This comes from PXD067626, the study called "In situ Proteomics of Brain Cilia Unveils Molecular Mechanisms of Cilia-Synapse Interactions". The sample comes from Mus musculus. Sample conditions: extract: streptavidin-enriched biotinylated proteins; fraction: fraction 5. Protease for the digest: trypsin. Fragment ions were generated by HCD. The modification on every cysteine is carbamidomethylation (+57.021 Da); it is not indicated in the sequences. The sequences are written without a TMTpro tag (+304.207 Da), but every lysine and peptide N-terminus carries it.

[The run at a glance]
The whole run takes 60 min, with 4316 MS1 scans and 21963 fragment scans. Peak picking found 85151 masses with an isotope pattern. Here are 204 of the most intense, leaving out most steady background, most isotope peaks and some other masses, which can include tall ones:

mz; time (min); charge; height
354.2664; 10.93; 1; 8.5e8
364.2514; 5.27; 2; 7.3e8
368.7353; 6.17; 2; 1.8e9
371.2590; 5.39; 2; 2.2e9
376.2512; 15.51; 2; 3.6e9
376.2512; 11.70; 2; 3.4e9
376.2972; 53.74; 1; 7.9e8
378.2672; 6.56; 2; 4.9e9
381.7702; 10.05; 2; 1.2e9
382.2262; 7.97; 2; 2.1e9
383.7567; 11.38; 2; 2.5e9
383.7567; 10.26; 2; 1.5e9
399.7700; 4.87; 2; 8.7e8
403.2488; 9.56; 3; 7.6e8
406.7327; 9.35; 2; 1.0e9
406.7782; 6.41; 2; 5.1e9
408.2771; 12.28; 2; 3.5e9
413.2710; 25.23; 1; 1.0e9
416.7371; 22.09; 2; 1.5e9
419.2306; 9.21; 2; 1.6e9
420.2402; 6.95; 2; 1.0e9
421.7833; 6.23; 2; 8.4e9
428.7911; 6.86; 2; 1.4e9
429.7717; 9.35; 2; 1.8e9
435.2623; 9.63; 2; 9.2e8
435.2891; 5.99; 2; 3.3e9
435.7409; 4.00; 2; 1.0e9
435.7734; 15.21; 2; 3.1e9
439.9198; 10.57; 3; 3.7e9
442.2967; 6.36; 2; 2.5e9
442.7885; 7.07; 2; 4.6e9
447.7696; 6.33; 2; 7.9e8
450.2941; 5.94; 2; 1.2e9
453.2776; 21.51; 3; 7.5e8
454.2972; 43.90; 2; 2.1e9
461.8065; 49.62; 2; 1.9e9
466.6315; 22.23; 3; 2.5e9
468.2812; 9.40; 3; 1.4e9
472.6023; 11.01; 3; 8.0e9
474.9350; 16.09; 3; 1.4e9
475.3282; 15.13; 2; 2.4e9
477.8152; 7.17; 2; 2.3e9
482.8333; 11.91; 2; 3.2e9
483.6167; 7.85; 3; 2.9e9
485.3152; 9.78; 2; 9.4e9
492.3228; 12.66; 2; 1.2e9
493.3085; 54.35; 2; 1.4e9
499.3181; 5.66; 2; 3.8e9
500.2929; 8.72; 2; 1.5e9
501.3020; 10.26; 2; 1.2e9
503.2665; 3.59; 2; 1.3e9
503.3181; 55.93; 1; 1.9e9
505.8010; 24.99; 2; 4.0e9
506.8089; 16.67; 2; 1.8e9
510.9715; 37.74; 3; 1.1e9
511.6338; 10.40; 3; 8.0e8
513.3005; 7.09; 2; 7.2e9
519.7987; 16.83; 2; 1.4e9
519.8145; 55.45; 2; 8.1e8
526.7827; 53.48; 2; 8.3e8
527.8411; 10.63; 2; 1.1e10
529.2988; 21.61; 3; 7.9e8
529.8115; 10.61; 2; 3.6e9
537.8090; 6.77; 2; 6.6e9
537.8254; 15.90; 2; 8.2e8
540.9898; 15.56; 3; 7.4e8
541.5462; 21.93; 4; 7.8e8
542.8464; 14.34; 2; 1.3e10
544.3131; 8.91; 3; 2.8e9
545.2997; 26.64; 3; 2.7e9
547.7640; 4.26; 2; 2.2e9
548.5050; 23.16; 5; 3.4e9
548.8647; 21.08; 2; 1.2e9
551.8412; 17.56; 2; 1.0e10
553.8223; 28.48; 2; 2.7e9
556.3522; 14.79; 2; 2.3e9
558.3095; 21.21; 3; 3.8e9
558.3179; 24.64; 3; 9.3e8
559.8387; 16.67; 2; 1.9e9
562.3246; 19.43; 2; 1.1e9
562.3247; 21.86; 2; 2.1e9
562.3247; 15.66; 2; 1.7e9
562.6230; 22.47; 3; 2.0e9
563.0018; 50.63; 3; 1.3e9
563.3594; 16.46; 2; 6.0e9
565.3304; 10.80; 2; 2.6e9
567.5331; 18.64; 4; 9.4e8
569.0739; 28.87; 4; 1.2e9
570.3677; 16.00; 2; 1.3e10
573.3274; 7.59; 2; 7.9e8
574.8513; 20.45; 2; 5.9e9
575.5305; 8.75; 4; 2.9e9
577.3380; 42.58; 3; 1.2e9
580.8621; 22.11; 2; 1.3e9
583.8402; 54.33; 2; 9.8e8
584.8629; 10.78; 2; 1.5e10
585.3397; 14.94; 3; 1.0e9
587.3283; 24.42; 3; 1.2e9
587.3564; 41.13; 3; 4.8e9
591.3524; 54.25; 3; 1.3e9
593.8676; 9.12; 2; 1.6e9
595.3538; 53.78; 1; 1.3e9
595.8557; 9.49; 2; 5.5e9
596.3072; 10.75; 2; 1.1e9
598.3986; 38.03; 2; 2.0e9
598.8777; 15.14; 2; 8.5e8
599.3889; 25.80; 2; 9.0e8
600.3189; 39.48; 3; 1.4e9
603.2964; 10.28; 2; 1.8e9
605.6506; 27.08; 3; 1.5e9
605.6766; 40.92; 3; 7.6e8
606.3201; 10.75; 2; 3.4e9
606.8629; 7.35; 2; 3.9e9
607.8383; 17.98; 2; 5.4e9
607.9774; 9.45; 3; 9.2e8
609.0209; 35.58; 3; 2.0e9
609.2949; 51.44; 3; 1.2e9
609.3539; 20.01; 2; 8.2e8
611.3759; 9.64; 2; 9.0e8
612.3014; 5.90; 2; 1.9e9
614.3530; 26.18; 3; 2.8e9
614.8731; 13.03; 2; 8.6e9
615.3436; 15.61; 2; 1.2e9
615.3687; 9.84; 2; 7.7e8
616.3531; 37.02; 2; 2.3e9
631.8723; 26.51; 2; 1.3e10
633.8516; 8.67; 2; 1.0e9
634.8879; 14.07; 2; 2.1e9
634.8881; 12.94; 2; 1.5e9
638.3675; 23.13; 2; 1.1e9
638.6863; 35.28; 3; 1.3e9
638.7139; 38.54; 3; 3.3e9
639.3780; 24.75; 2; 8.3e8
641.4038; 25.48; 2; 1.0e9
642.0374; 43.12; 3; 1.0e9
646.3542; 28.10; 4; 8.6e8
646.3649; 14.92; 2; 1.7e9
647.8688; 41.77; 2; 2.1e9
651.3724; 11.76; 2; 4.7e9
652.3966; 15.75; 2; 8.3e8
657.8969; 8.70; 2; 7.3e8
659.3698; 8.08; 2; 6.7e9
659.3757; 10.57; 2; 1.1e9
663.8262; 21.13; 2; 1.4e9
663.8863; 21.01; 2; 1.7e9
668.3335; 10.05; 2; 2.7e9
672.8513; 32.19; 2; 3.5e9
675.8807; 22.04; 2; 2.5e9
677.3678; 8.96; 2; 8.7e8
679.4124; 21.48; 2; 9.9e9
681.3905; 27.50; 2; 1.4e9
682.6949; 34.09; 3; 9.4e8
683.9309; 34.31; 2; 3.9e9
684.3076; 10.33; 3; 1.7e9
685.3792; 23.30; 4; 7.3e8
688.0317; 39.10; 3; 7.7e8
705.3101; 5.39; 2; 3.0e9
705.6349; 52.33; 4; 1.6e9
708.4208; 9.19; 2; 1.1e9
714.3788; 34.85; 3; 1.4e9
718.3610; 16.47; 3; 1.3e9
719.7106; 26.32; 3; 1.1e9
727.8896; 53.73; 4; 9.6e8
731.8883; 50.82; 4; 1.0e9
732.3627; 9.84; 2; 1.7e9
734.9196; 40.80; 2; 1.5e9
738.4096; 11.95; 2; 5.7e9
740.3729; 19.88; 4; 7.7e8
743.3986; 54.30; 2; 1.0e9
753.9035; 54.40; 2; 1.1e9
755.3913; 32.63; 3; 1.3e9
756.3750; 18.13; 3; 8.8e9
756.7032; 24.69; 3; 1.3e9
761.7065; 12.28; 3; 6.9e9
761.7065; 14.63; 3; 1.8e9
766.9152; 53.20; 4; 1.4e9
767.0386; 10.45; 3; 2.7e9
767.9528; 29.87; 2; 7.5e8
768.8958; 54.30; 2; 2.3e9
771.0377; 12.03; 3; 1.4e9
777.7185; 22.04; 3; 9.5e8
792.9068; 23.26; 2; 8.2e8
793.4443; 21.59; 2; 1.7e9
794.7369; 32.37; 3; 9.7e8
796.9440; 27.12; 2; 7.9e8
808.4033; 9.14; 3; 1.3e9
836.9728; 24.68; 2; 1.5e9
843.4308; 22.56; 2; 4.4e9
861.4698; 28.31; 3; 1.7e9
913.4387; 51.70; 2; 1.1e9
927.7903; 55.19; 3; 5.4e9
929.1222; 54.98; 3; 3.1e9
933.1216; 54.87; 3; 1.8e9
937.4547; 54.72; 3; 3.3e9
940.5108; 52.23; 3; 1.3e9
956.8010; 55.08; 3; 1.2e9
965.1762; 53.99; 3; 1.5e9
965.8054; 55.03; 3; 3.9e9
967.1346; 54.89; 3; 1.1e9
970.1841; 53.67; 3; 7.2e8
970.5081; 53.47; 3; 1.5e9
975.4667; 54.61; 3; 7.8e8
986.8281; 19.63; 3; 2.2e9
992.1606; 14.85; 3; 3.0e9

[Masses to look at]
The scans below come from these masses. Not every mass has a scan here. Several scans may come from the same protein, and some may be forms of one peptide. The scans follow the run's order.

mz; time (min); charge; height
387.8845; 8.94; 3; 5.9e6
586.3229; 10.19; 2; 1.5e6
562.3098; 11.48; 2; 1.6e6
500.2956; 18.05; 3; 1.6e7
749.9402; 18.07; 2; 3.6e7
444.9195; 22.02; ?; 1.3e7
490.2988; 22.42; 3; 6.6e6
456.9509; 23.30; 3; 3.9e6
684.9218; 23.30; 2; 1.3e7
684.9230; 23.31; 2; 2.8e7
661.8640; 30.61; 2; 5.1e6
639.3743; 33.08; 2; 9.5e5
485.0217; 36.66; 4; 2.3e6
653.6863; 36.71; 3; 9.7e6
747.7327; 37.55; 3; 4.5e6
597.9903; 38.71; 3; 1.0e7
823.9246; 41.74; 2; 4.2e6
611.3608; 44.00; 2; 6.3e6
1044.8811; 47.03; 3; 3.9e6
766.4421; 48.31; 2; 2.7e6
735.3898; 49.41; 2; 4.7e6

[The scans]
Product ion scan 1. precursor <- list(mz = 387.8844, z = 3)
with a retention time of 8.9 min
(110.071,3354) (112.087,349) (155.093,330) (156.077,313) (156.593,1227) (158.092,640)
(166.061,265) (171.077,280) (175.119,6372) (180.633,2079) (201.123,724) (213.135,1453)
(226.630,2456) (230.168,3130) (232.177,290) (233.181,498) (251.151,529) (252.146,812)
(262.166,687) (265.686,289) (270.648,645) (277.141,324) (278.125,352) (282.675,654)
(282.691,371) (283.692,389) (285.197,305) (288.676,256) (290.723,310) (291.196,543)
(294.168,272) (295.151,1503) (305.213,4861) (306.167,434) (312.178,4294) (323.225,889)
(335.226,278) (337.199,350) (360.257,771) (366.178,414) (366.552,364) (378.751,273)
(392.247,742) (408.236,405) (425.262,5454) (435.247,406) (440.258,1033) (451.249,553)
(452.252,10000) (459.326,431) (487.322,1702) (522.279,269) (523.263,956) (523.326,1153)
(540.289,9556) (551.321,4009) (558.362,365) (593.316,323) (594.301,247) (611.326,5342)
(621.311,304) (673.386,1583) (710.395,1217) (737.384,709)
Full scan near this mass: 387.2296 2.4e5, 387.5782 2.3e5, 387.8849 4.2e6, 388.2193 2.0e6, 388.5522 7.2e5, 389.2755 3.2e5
Possible peptides:
1. M[+15.9949]VADIHR [99%]
From: Fructose-1,6-bisphosphatase 1 (Fbp1, Q9QXD6)
Peak identities:
ion	m/z
immonium H	110.071
immonium R-17	112.087
y_2(2+)	156.593
y_1-17	158.092
y_1	175.119
y_3(2+)	213.135
int IH	251.151
y_4(2+)	270.648
y_2-18	294.168
y_2-17	295.151
intact tag	305.213
y_5(2+)	306.167
y_2	312.178
int DIH	366.178
p-64(3+)	366.552
y_3-17	408.236
y_3	425.262
b_1	452.252
b_2-64	487.322
y_4-18	522.279
y_4-17	523.263
a_2	523.326
y_4	540.289
b_2	551.321
y_5-18	593.316
y_5-17	594.301
y_5	611.326
b_4-64	673.386
y_6	710.395
b_4	737.384

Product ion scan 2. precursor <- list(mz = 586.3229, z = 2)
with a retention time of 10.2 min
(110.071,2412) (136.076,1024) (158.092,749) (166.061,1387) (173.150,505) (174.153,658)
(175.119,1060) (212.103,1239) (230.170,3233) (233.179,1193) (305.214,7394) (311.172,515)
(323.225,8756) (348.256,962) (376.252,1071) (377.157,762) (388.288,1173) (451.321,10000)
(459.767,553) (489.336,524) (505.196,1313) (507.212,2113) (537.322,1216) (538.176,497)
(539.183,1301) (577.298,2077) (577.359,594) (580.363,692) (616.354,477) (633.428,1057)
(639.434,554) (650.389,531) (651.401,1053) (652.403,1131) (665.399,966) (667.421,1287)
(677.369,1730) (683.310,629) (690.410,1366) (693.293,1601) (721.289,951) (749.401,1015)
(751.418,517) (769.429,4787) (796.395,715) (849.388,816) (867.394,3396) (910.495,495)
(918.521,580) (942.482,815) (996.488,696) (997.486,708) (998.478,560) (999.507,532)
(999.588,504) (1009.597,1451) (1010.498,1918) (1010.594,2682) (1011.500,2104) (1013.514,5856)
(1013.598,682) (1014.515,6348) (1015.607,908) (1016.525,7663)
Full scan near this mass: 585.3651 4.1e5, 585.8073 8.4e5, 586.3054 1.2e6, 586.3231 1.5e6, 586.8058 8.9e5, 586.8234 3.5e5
Possible peptides:
1. AISGGYGSR [75%]
2. another sequence or form [25%]
From: Keratin, type II cytoskeletal 6A (KRT6A, P02538, Homo sapiens) (or a close relative), a common contaminant, if the peptide is right
Peak identities:
ion	m/z
immonium Y	136.076
y_1-17	158.092
y_1	175.119
intact tag	305.214
a_1	348.256
b_1	376.252
b_2	489.336
y_7	683.310
b_5	690.410
y_8	796.395
b_7	910.495

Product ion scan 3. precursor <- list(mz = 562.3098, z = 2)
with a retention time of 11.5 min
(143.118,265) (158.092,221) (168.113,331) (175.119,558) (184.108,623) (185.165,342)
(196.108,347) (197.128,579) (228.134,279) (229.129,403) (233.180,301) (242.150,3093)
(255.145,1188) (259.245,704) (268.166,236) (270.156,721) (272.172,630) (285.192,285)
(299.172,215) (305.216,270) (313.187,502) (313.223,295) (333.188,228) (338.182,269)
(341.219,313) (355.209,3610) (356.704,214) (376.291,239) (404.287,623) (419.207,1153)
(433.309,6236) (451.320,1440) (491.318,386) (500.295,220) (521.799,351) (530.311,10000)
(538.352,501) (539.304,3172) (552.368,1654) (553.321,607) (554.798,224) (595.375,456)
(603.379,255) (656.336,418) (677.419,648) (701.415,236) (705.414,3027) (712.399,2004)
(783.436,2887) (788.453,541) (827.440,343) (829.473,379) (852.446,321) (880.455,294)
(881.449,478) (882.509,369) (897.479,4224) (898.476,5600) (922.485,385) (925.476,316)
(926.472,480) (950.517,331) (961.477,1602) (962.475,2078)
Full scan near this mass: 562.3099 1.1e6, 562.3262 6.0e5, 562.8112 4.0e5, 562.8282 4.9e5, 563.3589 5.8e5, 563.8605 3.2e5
Possible peptides:
1. VSVDM[+15.9949]PR [90%]
From: Low-density lipoprotein receptor-related protein 2 (Lrp2, A2ARV4)
Peak identities:
ion	m/z
y_1-17	158.092
y_1	175.119
y_2-17	255.145
y_2	272.172
intact tag	305.216
y_3-64	355.209
a_1	376.291
b_1	404.287
y_3	419.207
b_2	491.318
p-64(2+)	530.311
y_6-64	656.336
a_4	677.419
b_4	705.414
b_5-64	788.453
b_5	852.446

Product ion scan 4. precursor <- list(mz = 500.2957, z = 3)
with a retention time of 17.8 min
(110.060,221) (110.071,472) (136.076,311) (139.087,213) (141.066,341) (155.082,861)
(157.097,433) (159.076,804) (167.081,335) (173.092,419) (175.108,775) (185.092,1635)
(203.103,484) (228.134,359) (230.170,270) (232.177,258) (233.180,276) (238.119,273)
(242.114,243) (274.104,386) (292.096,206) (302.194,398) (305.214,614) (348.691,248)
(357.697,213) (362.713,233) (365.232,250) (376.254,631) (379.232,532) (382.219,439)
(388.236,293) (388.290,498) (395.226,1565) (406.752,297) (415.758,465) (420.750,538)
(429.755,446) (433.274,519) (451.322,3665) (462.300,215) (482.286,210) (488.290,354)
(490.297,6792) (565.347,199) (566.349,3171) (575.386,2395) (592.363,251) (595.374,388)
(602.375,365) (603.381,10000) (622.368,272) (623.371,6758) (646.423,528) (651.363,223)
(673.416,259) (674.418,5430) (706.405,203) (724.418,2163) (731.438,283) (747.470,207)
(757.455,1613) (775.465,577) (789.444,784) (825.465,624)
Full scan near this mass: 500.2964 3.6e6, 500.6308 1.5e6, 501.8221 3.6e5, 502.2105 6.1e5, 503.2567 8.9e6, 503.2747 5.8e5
Possible peptides:
1. AGGLATTGDK [99%]
From: Fructose-1,6-bisphosphatase 1 (Fbp1, Q9QXD6)
Peak identities:
ion	m/z
int TG-18	141.066
int AT-18	155.082
int TG	159.076
int AT	173.092
int TT-28	175.108
int TT-18	185.092
int TT	203.103
int GGL	228.134
int TGD	274.104
intact tag	305.214
y_4(2+)	362.713
b_1	376.254
b_2	433.274
y_1	451.322
a_3	462.300
b_3	490.297
y_2	566.349
a_4	575.386
b_4	603.381
y_3	623.371
a_5	646.423
b_5	674.418
y_4-18	706.405
y_4	724.418
a_6	747.470
b_6-18	757.455
b_6	775.465
y_5	825.465

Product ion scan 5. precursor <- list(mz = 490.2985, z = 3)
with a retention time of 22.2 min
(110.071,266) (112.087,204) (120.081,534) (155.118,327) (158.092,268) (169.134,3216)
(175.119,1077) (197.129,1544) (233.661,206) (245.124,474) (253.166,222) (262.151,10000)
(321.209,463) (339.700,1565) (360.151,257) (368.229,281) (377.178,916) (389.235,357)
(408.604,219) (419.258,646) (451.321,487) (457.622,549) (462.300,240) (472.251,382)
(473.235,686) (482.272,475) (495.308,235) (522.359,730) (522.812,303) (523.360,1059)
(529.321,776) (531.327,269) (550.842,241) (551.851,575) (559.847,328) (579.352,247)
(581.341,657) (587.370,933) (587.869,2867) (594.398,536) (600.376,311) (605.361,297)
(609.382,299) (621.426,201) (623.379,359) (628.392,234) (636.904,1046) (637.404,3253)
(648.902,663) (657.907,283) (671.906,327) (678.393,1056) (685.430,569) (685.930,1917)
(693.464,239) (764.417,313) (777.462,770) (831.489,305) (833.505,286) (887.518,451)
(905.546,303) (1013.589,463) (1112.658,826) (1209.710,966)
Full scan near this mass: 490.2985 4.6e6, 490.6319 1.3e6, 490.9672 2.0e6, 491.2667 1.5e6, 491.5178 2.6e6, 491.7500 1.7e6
Possible peptides: unassigned

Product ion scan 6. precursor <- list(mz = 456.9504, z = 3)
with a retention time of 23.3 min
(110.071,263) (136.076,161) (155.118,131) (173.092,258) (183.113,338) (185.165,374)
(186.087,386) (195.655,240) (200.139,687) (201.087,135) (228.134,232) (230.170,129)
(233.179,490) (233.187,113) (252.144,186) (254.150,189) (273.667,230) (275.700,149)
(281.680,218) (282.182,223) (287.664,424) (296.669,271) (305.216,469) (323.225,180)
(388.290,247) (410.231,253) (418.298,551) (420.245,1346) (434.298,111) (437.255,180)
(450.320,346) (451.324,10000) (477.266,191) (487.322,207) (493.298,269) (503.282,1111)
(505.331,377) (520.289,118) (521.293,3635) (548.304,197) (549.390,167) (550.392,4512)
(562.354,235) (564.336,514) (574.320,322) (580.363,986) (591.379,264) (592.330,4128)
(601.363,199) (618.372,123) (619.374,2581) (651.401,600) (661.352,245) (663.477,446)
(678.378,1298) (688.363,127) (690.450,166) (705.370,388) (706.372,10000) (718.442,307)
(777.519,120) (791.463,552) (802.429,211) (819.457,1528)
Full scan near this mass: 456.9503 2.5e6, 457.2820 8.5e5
Possible peptides:
1. DTANLVK [99%]
From: Low-density lipoprotein receptor-related protein 2 (Lrp2, A2ARV4)
Peak identities:
ion	m/z
int TA	173.092
int AN	186.087
int NL-28	200.139
int NL	228.134
y_2(2+)	275.700
intact tag	305.216
b_1	420.245
y_1-17	434.298
y_1	451.324
a_2	493.298
b_2-18	503.282
b_2	521.293
y_2	550.392
a_3	564.336
b_3-18	574.320
b_3	592.330
y_3	663.477
a_4	678.378
b_4-18	688.363
b_4	706.372
y_4	777.519
a_5	791.463
b_5-17	802.429
b_5	819.457

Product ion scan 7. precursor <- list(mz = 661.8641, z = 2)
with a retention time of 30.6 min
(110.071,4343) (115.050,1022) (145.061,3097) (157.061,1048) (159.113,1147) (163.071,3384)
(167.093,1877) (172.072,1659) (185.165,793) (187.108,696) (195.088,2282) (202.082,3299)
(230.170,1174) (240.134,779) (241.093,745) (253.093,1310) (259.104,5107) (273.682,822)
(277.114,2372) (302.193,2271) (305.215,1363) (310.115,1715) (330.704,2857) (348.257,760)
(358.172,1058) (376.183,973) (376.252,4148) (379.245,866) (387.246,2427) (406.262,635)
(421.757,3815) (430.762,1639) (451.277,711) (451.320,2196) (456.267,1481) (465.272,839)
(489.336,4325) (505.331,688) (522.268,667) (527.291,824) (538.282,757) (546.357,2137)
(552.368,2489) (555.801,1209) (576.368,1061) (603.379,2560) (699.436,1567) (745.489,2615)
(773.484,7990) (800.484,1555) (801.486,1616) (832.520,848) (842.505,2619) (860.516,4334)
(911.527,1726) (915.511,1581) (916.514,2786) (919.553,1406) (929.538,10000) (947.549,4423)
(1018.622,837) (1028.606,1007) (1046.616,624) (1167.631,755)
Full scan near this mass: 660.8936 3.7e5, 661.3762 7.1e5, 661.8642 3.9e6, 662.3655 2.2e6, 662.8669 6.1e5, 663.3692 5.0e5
Possible peptides:
1. AIGGGLSSVGGGS [99%]
From: Keratin, type II cytoskeletal 6A (KRT6A, P02538, Homo sapiens) (or a close relative), a common contaminant
Peak identities:
ion	m/z
int GG	115.050
y_2-18	145.061
int SV-28	159.113
y_2	163.071
int GGG	172.072
int SV	187.108
y_3-18	202.082
y_4-18	259.104
y_4	277.114
intact tag	305.215
a_1	348.257
y_5-18	358.172
y_5	376.183
b_1	376.252
b_2	489.336
b_3	546.357
b_4	603.379
a_6	745.489
b_6	773.484
a_7	832.520
b_7-18	842.505
b_7	860.516
a_8	919.553
b_8-18	929.538
b_8	947.549
a_9	1018.622
b_9-18	1028.606
b_9	1046.616

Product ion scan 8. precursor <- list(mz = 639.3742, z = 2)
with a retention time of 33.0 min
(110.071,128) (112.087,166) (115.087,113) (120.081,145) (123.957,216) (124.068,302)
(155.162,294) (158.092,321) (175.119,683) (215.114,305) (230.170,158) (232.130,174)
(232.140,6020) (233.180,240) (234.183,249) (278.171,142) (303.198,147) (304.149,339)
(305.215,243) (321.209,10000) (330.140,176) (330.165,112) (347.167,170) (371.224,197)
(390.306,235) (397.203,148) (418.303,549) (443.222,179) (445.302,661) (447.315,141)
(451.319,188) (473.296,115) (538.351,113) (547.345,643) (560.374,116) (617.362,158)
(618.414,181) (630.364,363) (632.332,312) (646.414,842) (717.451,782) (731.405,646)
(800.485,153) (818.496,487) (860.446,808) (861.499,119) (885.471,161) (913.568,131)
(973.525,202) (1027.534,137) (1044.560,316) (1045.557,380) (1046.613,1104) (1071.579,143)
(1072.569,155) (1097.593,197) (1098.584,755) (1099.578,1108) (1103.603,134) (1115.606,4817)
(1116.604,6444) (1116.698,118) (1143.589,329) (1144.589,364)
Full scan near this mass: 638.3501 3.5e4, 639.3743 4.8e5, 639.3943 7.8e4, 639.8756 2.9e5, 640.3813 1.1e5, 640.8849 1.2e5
Possible peptides:
1. IEVATLDGR [99%]
From: Low-density lipoprotein receptor-related protein 2 (Lrp2, A2ARV4)
Peak identities:
ion	m/z
immonium R-17	112.087
y_1-17	158.092
y_1	175.119
y_2-17	215.114
y_2	232.140
intact tag	305.215
y_3-17	330.140
int TLD	330.165
y_3	347.167
a_1	390.306
b_1	418.303
y_4-17	443.222
b_2	547.345
a_3	618.414
p-18(2+)	630.364
y_6	632.332
b_3	646.414
b_4	717.451
y_7	731.405
b_5-18	800.485
b_5	818.496
y_8	860.446
b_6-18	913.568
b_7	1046.613

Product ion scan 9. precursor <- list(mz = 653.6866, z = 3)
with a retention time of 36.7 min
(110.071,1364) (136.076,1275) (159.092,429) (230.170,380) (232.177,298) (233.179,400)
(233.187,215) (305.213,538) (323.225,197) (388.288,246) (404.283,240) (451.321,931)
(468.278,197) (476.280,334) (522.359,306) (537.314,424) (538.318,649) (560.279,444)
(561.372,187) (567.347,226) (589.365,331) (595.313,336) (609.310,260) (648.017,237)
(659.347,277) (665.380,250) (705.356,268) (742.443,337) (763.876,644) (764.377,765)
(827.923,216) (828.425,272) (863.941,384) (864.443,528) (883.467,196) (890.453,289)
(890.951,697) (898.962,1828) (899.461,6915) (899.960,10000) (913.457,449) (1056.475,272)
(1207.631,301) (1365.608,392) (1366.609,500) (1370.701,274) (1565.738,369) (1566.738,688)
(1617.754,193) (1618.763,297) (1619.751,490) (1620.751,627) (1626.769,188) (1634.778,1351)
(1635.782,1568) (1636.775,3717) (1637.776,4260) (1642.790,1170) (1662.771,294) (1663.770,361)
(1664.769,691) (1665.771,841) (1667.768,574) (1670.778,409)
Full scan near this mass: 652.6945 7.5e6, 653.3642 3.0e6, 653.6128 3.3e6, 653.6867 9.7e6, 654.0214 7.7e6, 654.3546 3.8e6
Possible peptides:
1. GNIYSLNEGYAK and a sodium ion in place of a proton (+21.982 Da), position not fixed by the fragments [40%]
2. another sequence or form [60%]
From: Fructose-1,6-bisphosphatase 1 (Fbp1, Q9QXD6), if the peptide is right
Peak identities:
ion	m/z
immonium Y	136.076
intact tag	305.213
y_1	451.321
b_2	476.280
y_2	522.359
a_3	561.372
b_3	589.365
y_8-18(2+)	595.313
p-17(3+)	648.017
y_4	742.443
y_8	1207.631
y_9	1370.701

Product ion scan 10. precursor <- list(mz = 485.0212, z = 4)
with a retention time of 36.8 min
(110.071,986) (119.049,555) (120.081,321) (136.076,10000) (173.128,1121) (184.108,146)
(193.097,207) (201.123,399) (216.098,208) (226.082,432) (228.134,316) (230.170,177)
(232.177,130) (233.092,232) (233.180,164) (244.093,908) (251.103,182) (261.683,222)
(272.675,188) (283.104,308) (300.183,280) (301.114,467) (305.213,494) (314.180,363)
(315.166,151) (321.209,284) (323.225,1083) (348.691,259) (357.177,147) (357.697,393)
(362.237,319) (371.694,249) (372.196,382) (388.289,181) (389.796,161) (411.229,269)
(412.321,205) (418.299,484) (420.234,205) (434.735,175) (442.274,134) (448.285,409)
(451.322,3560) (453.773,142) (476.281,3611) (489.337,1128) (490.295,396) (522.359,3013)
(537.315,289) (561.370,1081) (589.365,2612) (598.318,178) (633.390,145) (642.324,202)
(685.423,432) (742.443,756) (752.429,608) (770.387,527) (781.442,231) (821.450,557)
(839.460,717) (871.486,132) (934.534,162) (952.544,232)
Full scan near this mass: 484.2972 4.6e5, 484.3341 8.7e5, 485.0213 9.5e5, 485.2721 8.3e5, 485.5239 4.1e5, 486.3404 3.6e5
Possible peptides:
1. GNIYSLNEGYAK [99%]
From: Fructose-1,6-bisphosphatase 1 (Fbp1, Q9QXD6)
Peak identities:
ion	m/z
immonium Y	136.076
int SL-28	173.128
int SL	201.123
int NE-28	216.098
int NE-18	226.082
int NI	228.134
int YS-18	233.092
int NE	244.093
int YS	251.103
y_2(2+)	261.683
int NEG-18	283.104
int NEG	301.114
intact tag	305.213
int SLN	315.166
int LNE	357.177
b_1	362.237
a_2	448.285
y_1	451.322
b_2	476.281
y_2	522.359
a_3	561.370
b_3	589.365
y_3	685.423
y_4	742.443
b_4	752.429
b_5-18	821.450
b_5	839.460
y_5	871.486
b_6-18	934.534
b_6	952.544

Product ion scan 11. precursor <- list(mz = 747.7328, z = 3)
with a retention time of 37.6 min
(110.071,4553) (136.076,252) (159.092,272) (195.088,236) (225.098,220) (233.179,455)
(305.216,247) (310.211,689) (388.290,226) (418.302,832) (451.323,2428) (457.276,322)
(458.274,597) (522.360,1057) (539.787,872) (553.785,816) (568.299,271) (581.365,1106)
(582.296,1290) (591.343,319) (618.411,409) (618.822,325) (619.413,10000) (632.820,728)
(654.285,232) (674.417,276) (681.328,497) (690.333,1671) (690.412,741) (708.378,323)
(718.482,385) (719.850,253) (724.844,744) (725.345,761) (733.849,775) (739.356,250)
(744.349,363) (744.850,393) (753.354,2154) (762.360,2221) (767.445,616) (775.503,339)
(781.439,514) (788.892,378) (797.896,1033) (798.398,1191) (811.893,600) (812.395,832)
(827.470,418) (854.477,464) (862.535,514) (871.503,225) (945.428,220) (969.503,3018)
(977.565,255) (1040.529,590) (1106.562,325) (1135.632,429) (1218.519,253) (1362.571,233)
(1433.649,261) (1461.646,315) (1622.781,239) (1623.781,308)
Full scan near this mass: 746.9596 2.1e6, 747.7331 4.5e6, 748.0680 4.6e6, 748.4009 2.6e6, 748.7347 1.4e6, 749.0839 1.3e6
Possible peptides:
1. LYWSDHGTDSGVPAK [99%]
From: Low-density lipoprotein receptor-related protein 2 (Lrp2, A2ARV4)
Peak identities:
ion	m/z
immonium H	110.071
immonium Y	136.076
immonium W	159.092
int HG	195.088
intact tag	305.216
y_3(2+)	310.211
b_1	418.302
y_1	451.323
y_2	522.360
b_6(2+)	553.785
b_2	581.365
b_7(2+)	582.296
y_3	619.413
b_8(2+)	632.820
b_9-18(2+)	681.328
b_9(2+)	690.333
y_4	718.482
b_10-18(2+)	724.844
b_10-18(2+)+i	725.345
b_10(2+)	733.849
b_11-18(2+)	753.354
b_11(2+)	762.360
b_3	767.445
y_5	775.503
b_12(2+)	811.893
b_12(2+)+i	812.395
b_4	854.477
y_6	862.535
b_5	969.503
y_7	977.565
b_6	1106.562
y_9	1135.632
b_12	1622.781
b_12+i	1623.781

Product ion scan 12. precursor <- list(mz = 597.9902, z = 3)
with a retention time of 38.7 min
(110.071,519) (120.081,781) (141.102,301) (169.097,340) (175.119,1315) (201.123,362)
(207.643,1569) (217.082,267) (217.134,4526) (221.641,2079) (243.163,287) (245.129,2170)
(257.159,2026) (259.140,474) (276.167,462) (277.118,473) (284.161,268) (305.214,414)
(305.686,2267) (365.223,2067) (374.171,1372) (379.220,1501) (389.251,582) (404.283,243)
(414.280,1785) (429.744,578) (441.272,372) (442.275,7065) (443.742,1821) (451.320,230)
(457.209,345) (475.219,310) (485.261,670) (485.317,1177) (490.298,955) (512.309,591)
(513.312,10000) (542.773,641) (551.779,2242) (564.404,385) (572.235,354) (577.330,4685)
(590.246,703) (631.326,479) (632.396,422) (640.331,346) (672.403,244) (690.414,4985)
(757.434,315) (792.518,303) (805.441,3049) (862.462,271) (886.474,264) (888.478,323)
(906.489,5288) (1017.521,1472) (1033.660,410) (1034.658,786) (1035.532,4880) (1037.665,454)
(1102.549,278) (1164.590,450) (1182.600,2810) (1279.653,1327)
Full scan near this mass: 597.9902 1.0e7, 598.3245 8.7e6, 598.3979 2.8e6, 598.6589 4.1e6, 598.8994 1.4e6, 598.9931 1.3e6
Possible peptides:
1. HAPFETDISTLTR [99%]
From: Fructose-1,6-bisphosphatase 1 (Fbp1, Q9QXD6)
Peak identities:
ion	m/z
immonium H	110.071
immonium F	120.081
int AP-28	141.102
int AP	169.097
y_1	175.119
int IS	201.123
int TD	217.082
int PF-28	217.134
b_1(2+)	221.641
int PF	245.129
b_2(2+)	257.159
y_2-17	259.140
y_2	276.167
int FE	277.118
intact tag	305.214
b_3(2+)	305.686
int PFE	374.171
b_4(2+)	379.220
y_3	389.251
a_1	414.280
b_1	442.275
b_5(2+)	443.742
int PFET	475.219
b_6-18(2+)	485.261
a_2	485.317
y_4	490.298
b_2	513.312
b_7-18(2+)	542.773
b_7(2+)	551.779
y_5	577.330
int PFETD	590.246
y_11-18(2+)	631.326
y_11(2+)	640.331
y_6-18	672.403
y_6	690.414
b_4	757.434
y_7	805.441
b_5	886.474
y_8-18	888.478
y_8	906.489
y_9-18	1017.521
y_9	1035.532
b_7	1102.549
y_10-18	1164.590
y_10	1182.600
y_11	1279.653

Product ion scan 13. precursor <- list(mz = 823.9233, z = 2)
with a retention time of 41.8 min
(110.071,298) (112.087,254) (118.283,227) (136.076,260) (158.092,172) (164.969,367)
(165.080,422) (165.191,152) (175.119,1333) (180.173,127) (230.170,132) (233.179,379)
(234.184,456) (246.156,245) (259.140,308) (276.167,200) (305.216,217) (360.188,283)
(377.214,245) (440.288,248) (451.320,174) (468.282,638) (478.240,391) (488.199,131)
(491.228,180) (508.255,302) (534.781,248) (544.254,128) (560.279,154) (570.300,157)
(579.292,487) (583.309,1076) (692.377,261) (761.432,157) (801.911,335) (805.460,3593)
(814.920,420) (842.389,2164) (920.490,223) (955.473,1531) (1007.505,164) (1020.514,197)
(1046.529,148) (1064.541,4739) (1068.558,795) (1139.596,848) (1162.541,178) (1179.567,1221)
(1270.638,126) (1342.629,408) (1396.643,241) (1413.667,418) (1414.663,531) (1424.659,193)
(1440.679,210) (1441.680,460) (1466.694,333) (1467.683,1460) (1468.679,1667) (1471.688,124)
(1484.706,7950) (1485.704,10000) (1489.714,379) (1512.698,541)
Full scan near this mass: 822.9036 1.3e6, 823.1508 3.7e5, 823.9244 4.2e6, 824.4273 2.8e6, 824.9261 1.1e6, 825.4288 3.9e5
Possible peptides:
1. YDGSDLIAMTTR [99%]
From: Low-density lipoprotein receptor-related protein 2 (Lrp2, A2ARV4)
Peak identities:
ion	m/z
immonium R-17	112.087
immonium Y	136.076
y_1-17	158.092
y_1	175.119
y_2-17	259.140
y_2	276.167
intact tag	305.216
y_3-17	360.188
y_3	377.214
a_1	440.288
b_1	468.282
y_4-17	491.228
y_4	508.255
y_5	579.292
b_2	583.309
y_6	692.377
y_7	805.460
p-18(2+)	814.920
b_5	842.389
y_8	920.490
b_6	955.473
y_10-18	1046.529
y_10	1064.541
b_7	1068.558
b_8	1139.596
y_11-17	1162.541
y_11	1179.567
b_9	1270.638

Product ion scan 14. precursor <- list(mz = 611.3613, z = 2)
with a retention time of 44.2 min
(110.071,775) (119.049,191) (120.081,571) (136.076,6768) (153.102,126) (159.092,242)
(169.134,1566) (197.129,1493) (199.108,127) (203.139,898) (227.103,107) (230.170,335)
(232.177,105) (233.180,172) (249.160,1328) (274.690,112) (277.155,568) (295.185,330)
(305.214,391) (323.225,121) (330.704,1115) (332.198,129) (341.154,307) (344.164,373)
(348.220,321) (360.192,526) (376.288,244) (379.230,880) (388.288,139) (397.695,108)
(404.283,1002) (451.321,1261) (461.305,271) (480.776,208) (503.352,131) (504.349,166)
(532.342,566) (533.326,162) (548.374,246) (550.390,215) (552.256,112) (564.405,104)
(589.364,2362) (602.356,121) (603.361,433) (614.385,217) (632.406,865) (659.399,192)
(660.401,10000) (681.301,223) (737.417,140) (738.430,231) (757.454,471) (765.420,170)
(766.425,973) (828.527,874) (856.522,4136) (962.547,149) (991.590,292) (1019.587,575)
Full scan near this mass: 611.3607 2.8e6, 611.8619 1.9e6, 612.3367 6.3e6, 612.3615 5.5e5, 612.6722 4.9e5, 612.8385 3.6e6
Possible peptides:
1. VGAGAPVYLA [99%]
From: Histone H2A type 1-B (H2ac4, C0HKE1) (or a close relative)
Peak identities:
ion	m/z
immonium Y	136.076
int PV-28	169.134
int PV	197.129
y_2	203.139
int YL-28	249.160
int YL	277.155
intact tag	305.214
int PVY	360.192
a_1	376.288
b_1	404.283
b_2	461.305
a_3	504.349
b_3	532.342
b_4	589.364
p-18(2+)	602.356
a_5	632.406
b_5	660.401
b_6	757.454
a_7	828.527
b_7	856.522
a_8	991.590
b_8	1019.587

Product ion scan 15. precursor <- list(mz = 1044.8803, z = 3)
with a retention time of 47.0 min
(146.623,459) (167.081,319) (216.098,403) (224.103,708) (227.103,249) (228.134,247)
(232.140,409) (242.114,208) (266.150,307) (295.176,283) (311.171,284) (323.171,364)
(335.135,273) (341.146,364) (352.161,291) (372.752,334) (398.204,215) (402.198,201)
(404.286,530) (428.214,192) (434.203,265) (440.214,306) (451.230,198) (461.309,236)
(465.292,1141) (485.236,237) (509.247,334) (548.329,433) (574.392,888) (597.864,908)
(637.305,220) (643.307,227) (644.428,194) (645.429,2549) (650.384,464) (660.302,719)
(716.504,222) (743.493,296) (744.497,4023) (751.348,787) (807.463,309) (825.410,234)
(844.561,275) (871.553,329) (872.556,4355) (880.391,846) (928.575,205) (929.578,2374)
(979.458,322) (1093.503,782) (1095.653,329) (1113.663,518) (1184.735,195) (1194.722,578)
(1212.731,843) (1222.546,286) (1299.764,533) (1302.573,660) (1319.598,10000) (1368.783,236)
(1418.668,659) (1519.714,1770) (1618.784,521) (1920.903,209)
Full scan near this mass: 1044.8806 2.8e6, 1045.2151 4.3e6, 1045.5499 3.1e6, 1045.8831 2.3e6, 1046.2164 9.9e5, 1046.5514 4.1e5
Possible peptides:
1. VGLAVQGPSVSSQVTVPENVENQNYGR [99%]
From: Low-density lipoprotein receptor-related protein 2 (Lrp2, A2ARV4)
Peak identities:
ion	m/z
int SQ	216.098
int GPS-18	224.103
int PE	227.103
int VQ	228.134
y_2	232.140
int GPS	242.114
int NYG	335.135
int PEN	341.146
int VSSQ	402.198
b_1	404.286
int VPEN	440.214
b_2	461.309
y_4	509.247
b_3	574.392
y_5	637.305
b_4	645.429
y_11(2+)	660.302
a_5	716.504
b_5	744.497
y_6	751.348
a_6	844.561
b_6	872.556
y_7	880.391
b_7	929.578
y_8	979.458
y_9	1093.503
b_9-18	1095.653
b_9	1113.663
a_10	1184.735
b_10-18	1194.722
b_10	1212.731
y_10	1222.546
b_11	1299.764
y_11-17	1302.573
y_11	1319.598
b_12-18	1368.783
y_12	1418.668
y_13	1519.714
y_14	1618.784
y_17	1920.903

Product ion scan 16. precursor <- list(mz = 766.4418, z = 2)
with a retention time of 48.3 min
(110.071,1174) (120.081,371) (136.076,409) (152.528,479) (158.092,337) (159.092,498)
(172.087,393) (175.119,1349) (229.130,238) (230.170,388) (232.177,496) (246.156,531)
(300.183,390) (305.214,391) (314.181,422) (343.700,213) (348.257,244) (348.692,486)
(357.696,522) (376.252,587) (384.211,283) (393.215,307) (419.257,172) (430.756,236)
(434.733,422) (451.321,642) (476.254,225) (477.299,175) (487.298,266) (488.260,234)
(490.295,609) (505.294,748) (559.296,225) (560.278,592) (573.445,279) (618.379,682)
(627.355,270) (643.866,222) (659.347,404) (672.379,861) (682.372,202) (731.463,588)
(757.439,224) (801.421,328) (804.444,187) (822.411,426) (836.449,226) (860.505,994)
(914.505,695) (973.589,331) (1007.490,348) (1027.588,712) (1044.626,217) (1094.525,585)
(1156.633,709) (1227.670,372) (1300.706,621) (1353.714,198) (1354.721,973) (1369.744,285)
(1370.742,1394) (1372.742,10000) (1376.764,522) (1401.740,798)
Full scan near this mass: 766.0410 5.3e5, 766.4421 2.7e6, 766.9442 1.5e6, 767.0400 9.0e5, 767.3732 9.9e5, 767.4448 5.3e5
Possible peptides:
1. AEILELAGNAAR [99%]
From: Histone H2A type 1-B (H2ac4, C0HKE1) (or a close relative)
Peak identities:
ion	m/z
y_1-17	158.092
y_1	175.119
y_2-17	229.130
y_2	246.156
intact tag	305.214
a_1	348.257
b_1	376.252
a_2	477.299
y_5	488.260
b_2	505.294
y_6	559.296
b_3	618.379
y_7	672.379
b_4	731.463
p-18(2+)	757.439
y_8	801.421
b_5	860.505
y_9	914.505
b_6	973.589
y_10	1027.588
b_7	1044.626
y_11	1156.633

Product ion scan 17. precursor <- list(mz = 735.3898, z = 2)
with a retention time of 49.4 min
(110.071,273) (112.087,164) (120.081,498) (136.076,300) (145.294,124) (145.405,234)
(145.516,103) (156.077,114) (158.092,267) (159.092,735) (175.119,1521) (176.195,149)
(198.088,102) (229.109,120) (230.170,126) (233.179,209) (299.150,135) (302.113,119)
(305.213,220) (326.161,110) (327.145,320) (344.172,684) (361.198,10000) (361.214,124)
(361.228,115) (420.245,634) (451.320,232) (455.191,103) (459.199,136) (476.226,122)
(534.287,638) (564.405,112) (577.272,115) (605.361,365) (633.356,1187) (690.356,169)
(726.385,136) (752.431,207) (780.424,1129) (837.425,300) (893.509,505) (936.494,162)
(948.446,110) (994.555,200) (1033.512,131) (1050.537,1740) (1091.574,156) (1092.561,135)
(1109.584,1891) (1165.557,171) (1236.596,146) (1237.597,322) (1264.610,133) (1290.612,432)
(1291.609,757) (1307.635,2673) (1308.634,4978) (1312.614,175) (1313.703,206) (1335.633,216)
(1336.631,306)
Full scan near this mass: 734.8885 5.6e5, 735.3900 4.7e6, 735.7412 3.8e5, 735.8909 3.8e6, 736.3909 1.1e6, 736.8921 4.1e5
Possible peptides:
1. DNVFLTDWR [99%]
From: Low-density lipoprotein receptor-related protein 2 (Lrp2, A2ARV4)
Peak identities:
ion	m/z
immonium R-17	112.087
immonium F	120.081
y_1-17	158.092
immonium W	159.092
y_1	175.119
int DW	302.113
intact tag	305.213
y_2-17	344.172
y_2	361.198
b_1	420.245
y_3-17	459.199
y_3	476.226
b_2	534.287
y_4	577.272
a_3	605.361
b_3	633.356
y_5	690.356
p-18(2+)	726.385
a_4	752.431
b_4	780.424
y_6	837.425
b_5	893.509
y_7	936.494
b_6	994.555
y_8-17	1033.512
y_8	1050.537
b_7-18	1091.574
b_7-17	1092.561
b_7	1109.584

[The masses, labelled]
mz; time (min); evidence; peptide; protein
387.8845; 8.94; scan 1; M[+15.9949]VADIHR; Fbp1
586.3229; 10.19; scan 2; AISGGYGSR (uncertain); KRT6A of Homo sapiens (or a close relative), a contaminant, if the peptide is right
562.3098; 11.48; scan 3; VSVDM[+15.9949]PR; Lrp2
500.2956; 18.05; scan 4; AGGLATTGDK; Fbp1
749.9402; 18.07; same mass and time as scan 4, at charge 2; AGGLATTGDK; Fbp1
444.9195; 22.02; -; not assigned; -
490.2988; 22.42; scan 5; not assigned; -
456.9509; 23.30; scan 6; DTANLVK; Lrp2
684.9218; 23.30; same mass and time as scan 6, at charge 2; DTANLVK; Lrp2
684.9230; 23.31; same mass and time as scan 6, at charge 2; DTANLVK; Lrp2
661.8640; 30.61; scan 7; AIGGGLSSVGGGS; KRT6A of Homo sapiens (or a close relative), a contaminant
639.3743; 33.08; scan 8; IEVATLDGR; Lrp2
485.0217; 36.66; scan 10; GNIYSLNEGYAK; Fbp1
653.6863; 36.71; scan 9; GNIYSLNEGYAK with a sodium ion in place of a proton (+21.982 Da) (unlocalised) (only a guess); Fbp1, if the peptide is right
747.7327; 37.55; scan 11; LYWSDHGTDSGVPAK; Lrp2
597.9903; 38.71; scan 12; HAPFETDISTLTR; Fbp1
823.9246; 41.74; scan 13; YDGSDLIAMTTR; Lrp2
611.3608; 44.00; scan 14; VGAGAPVYLA; H2ac4 (or a close relative)
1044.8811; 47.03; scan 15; VGLAVQGPSVSSQVTVPENVENQNYGR; Lrp2
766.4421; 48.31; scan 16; AEILELAGNAAR; H2ac4 (or a close relative)
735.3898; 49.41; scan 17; DNVFLTDWR; Lrp2

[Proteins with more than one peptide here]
- Scans 1, 4, 10 and 12: 4 peptides of Fructose-1,6-bisphosphatase 1 (Fbp1, Q9QXD6). These scans cover residues 4-16, 207-218, 249-255 and 292-301 of its 338 residues. Scan 9 may belong here too.
- Scans 3, 6, 8, 11, 13, 15 and 17: 7 peptides of Low-density lipoprotein receptor-related protein 2 (Lrp2, A2ARV4). These scans cover residues 923-931, 1886-1900, 2188-2194, 2622-2633, 4168-4176, 4536-4562 and 4649-4655 of its 4660 residues.
- Scans 14 and 16: 2 peptides of Histone H2A type 1-B (H2ac4, C0HKE1). These scans cover residues 44-53 and 61-72 of its 130 residues. Each could also come from a close relative.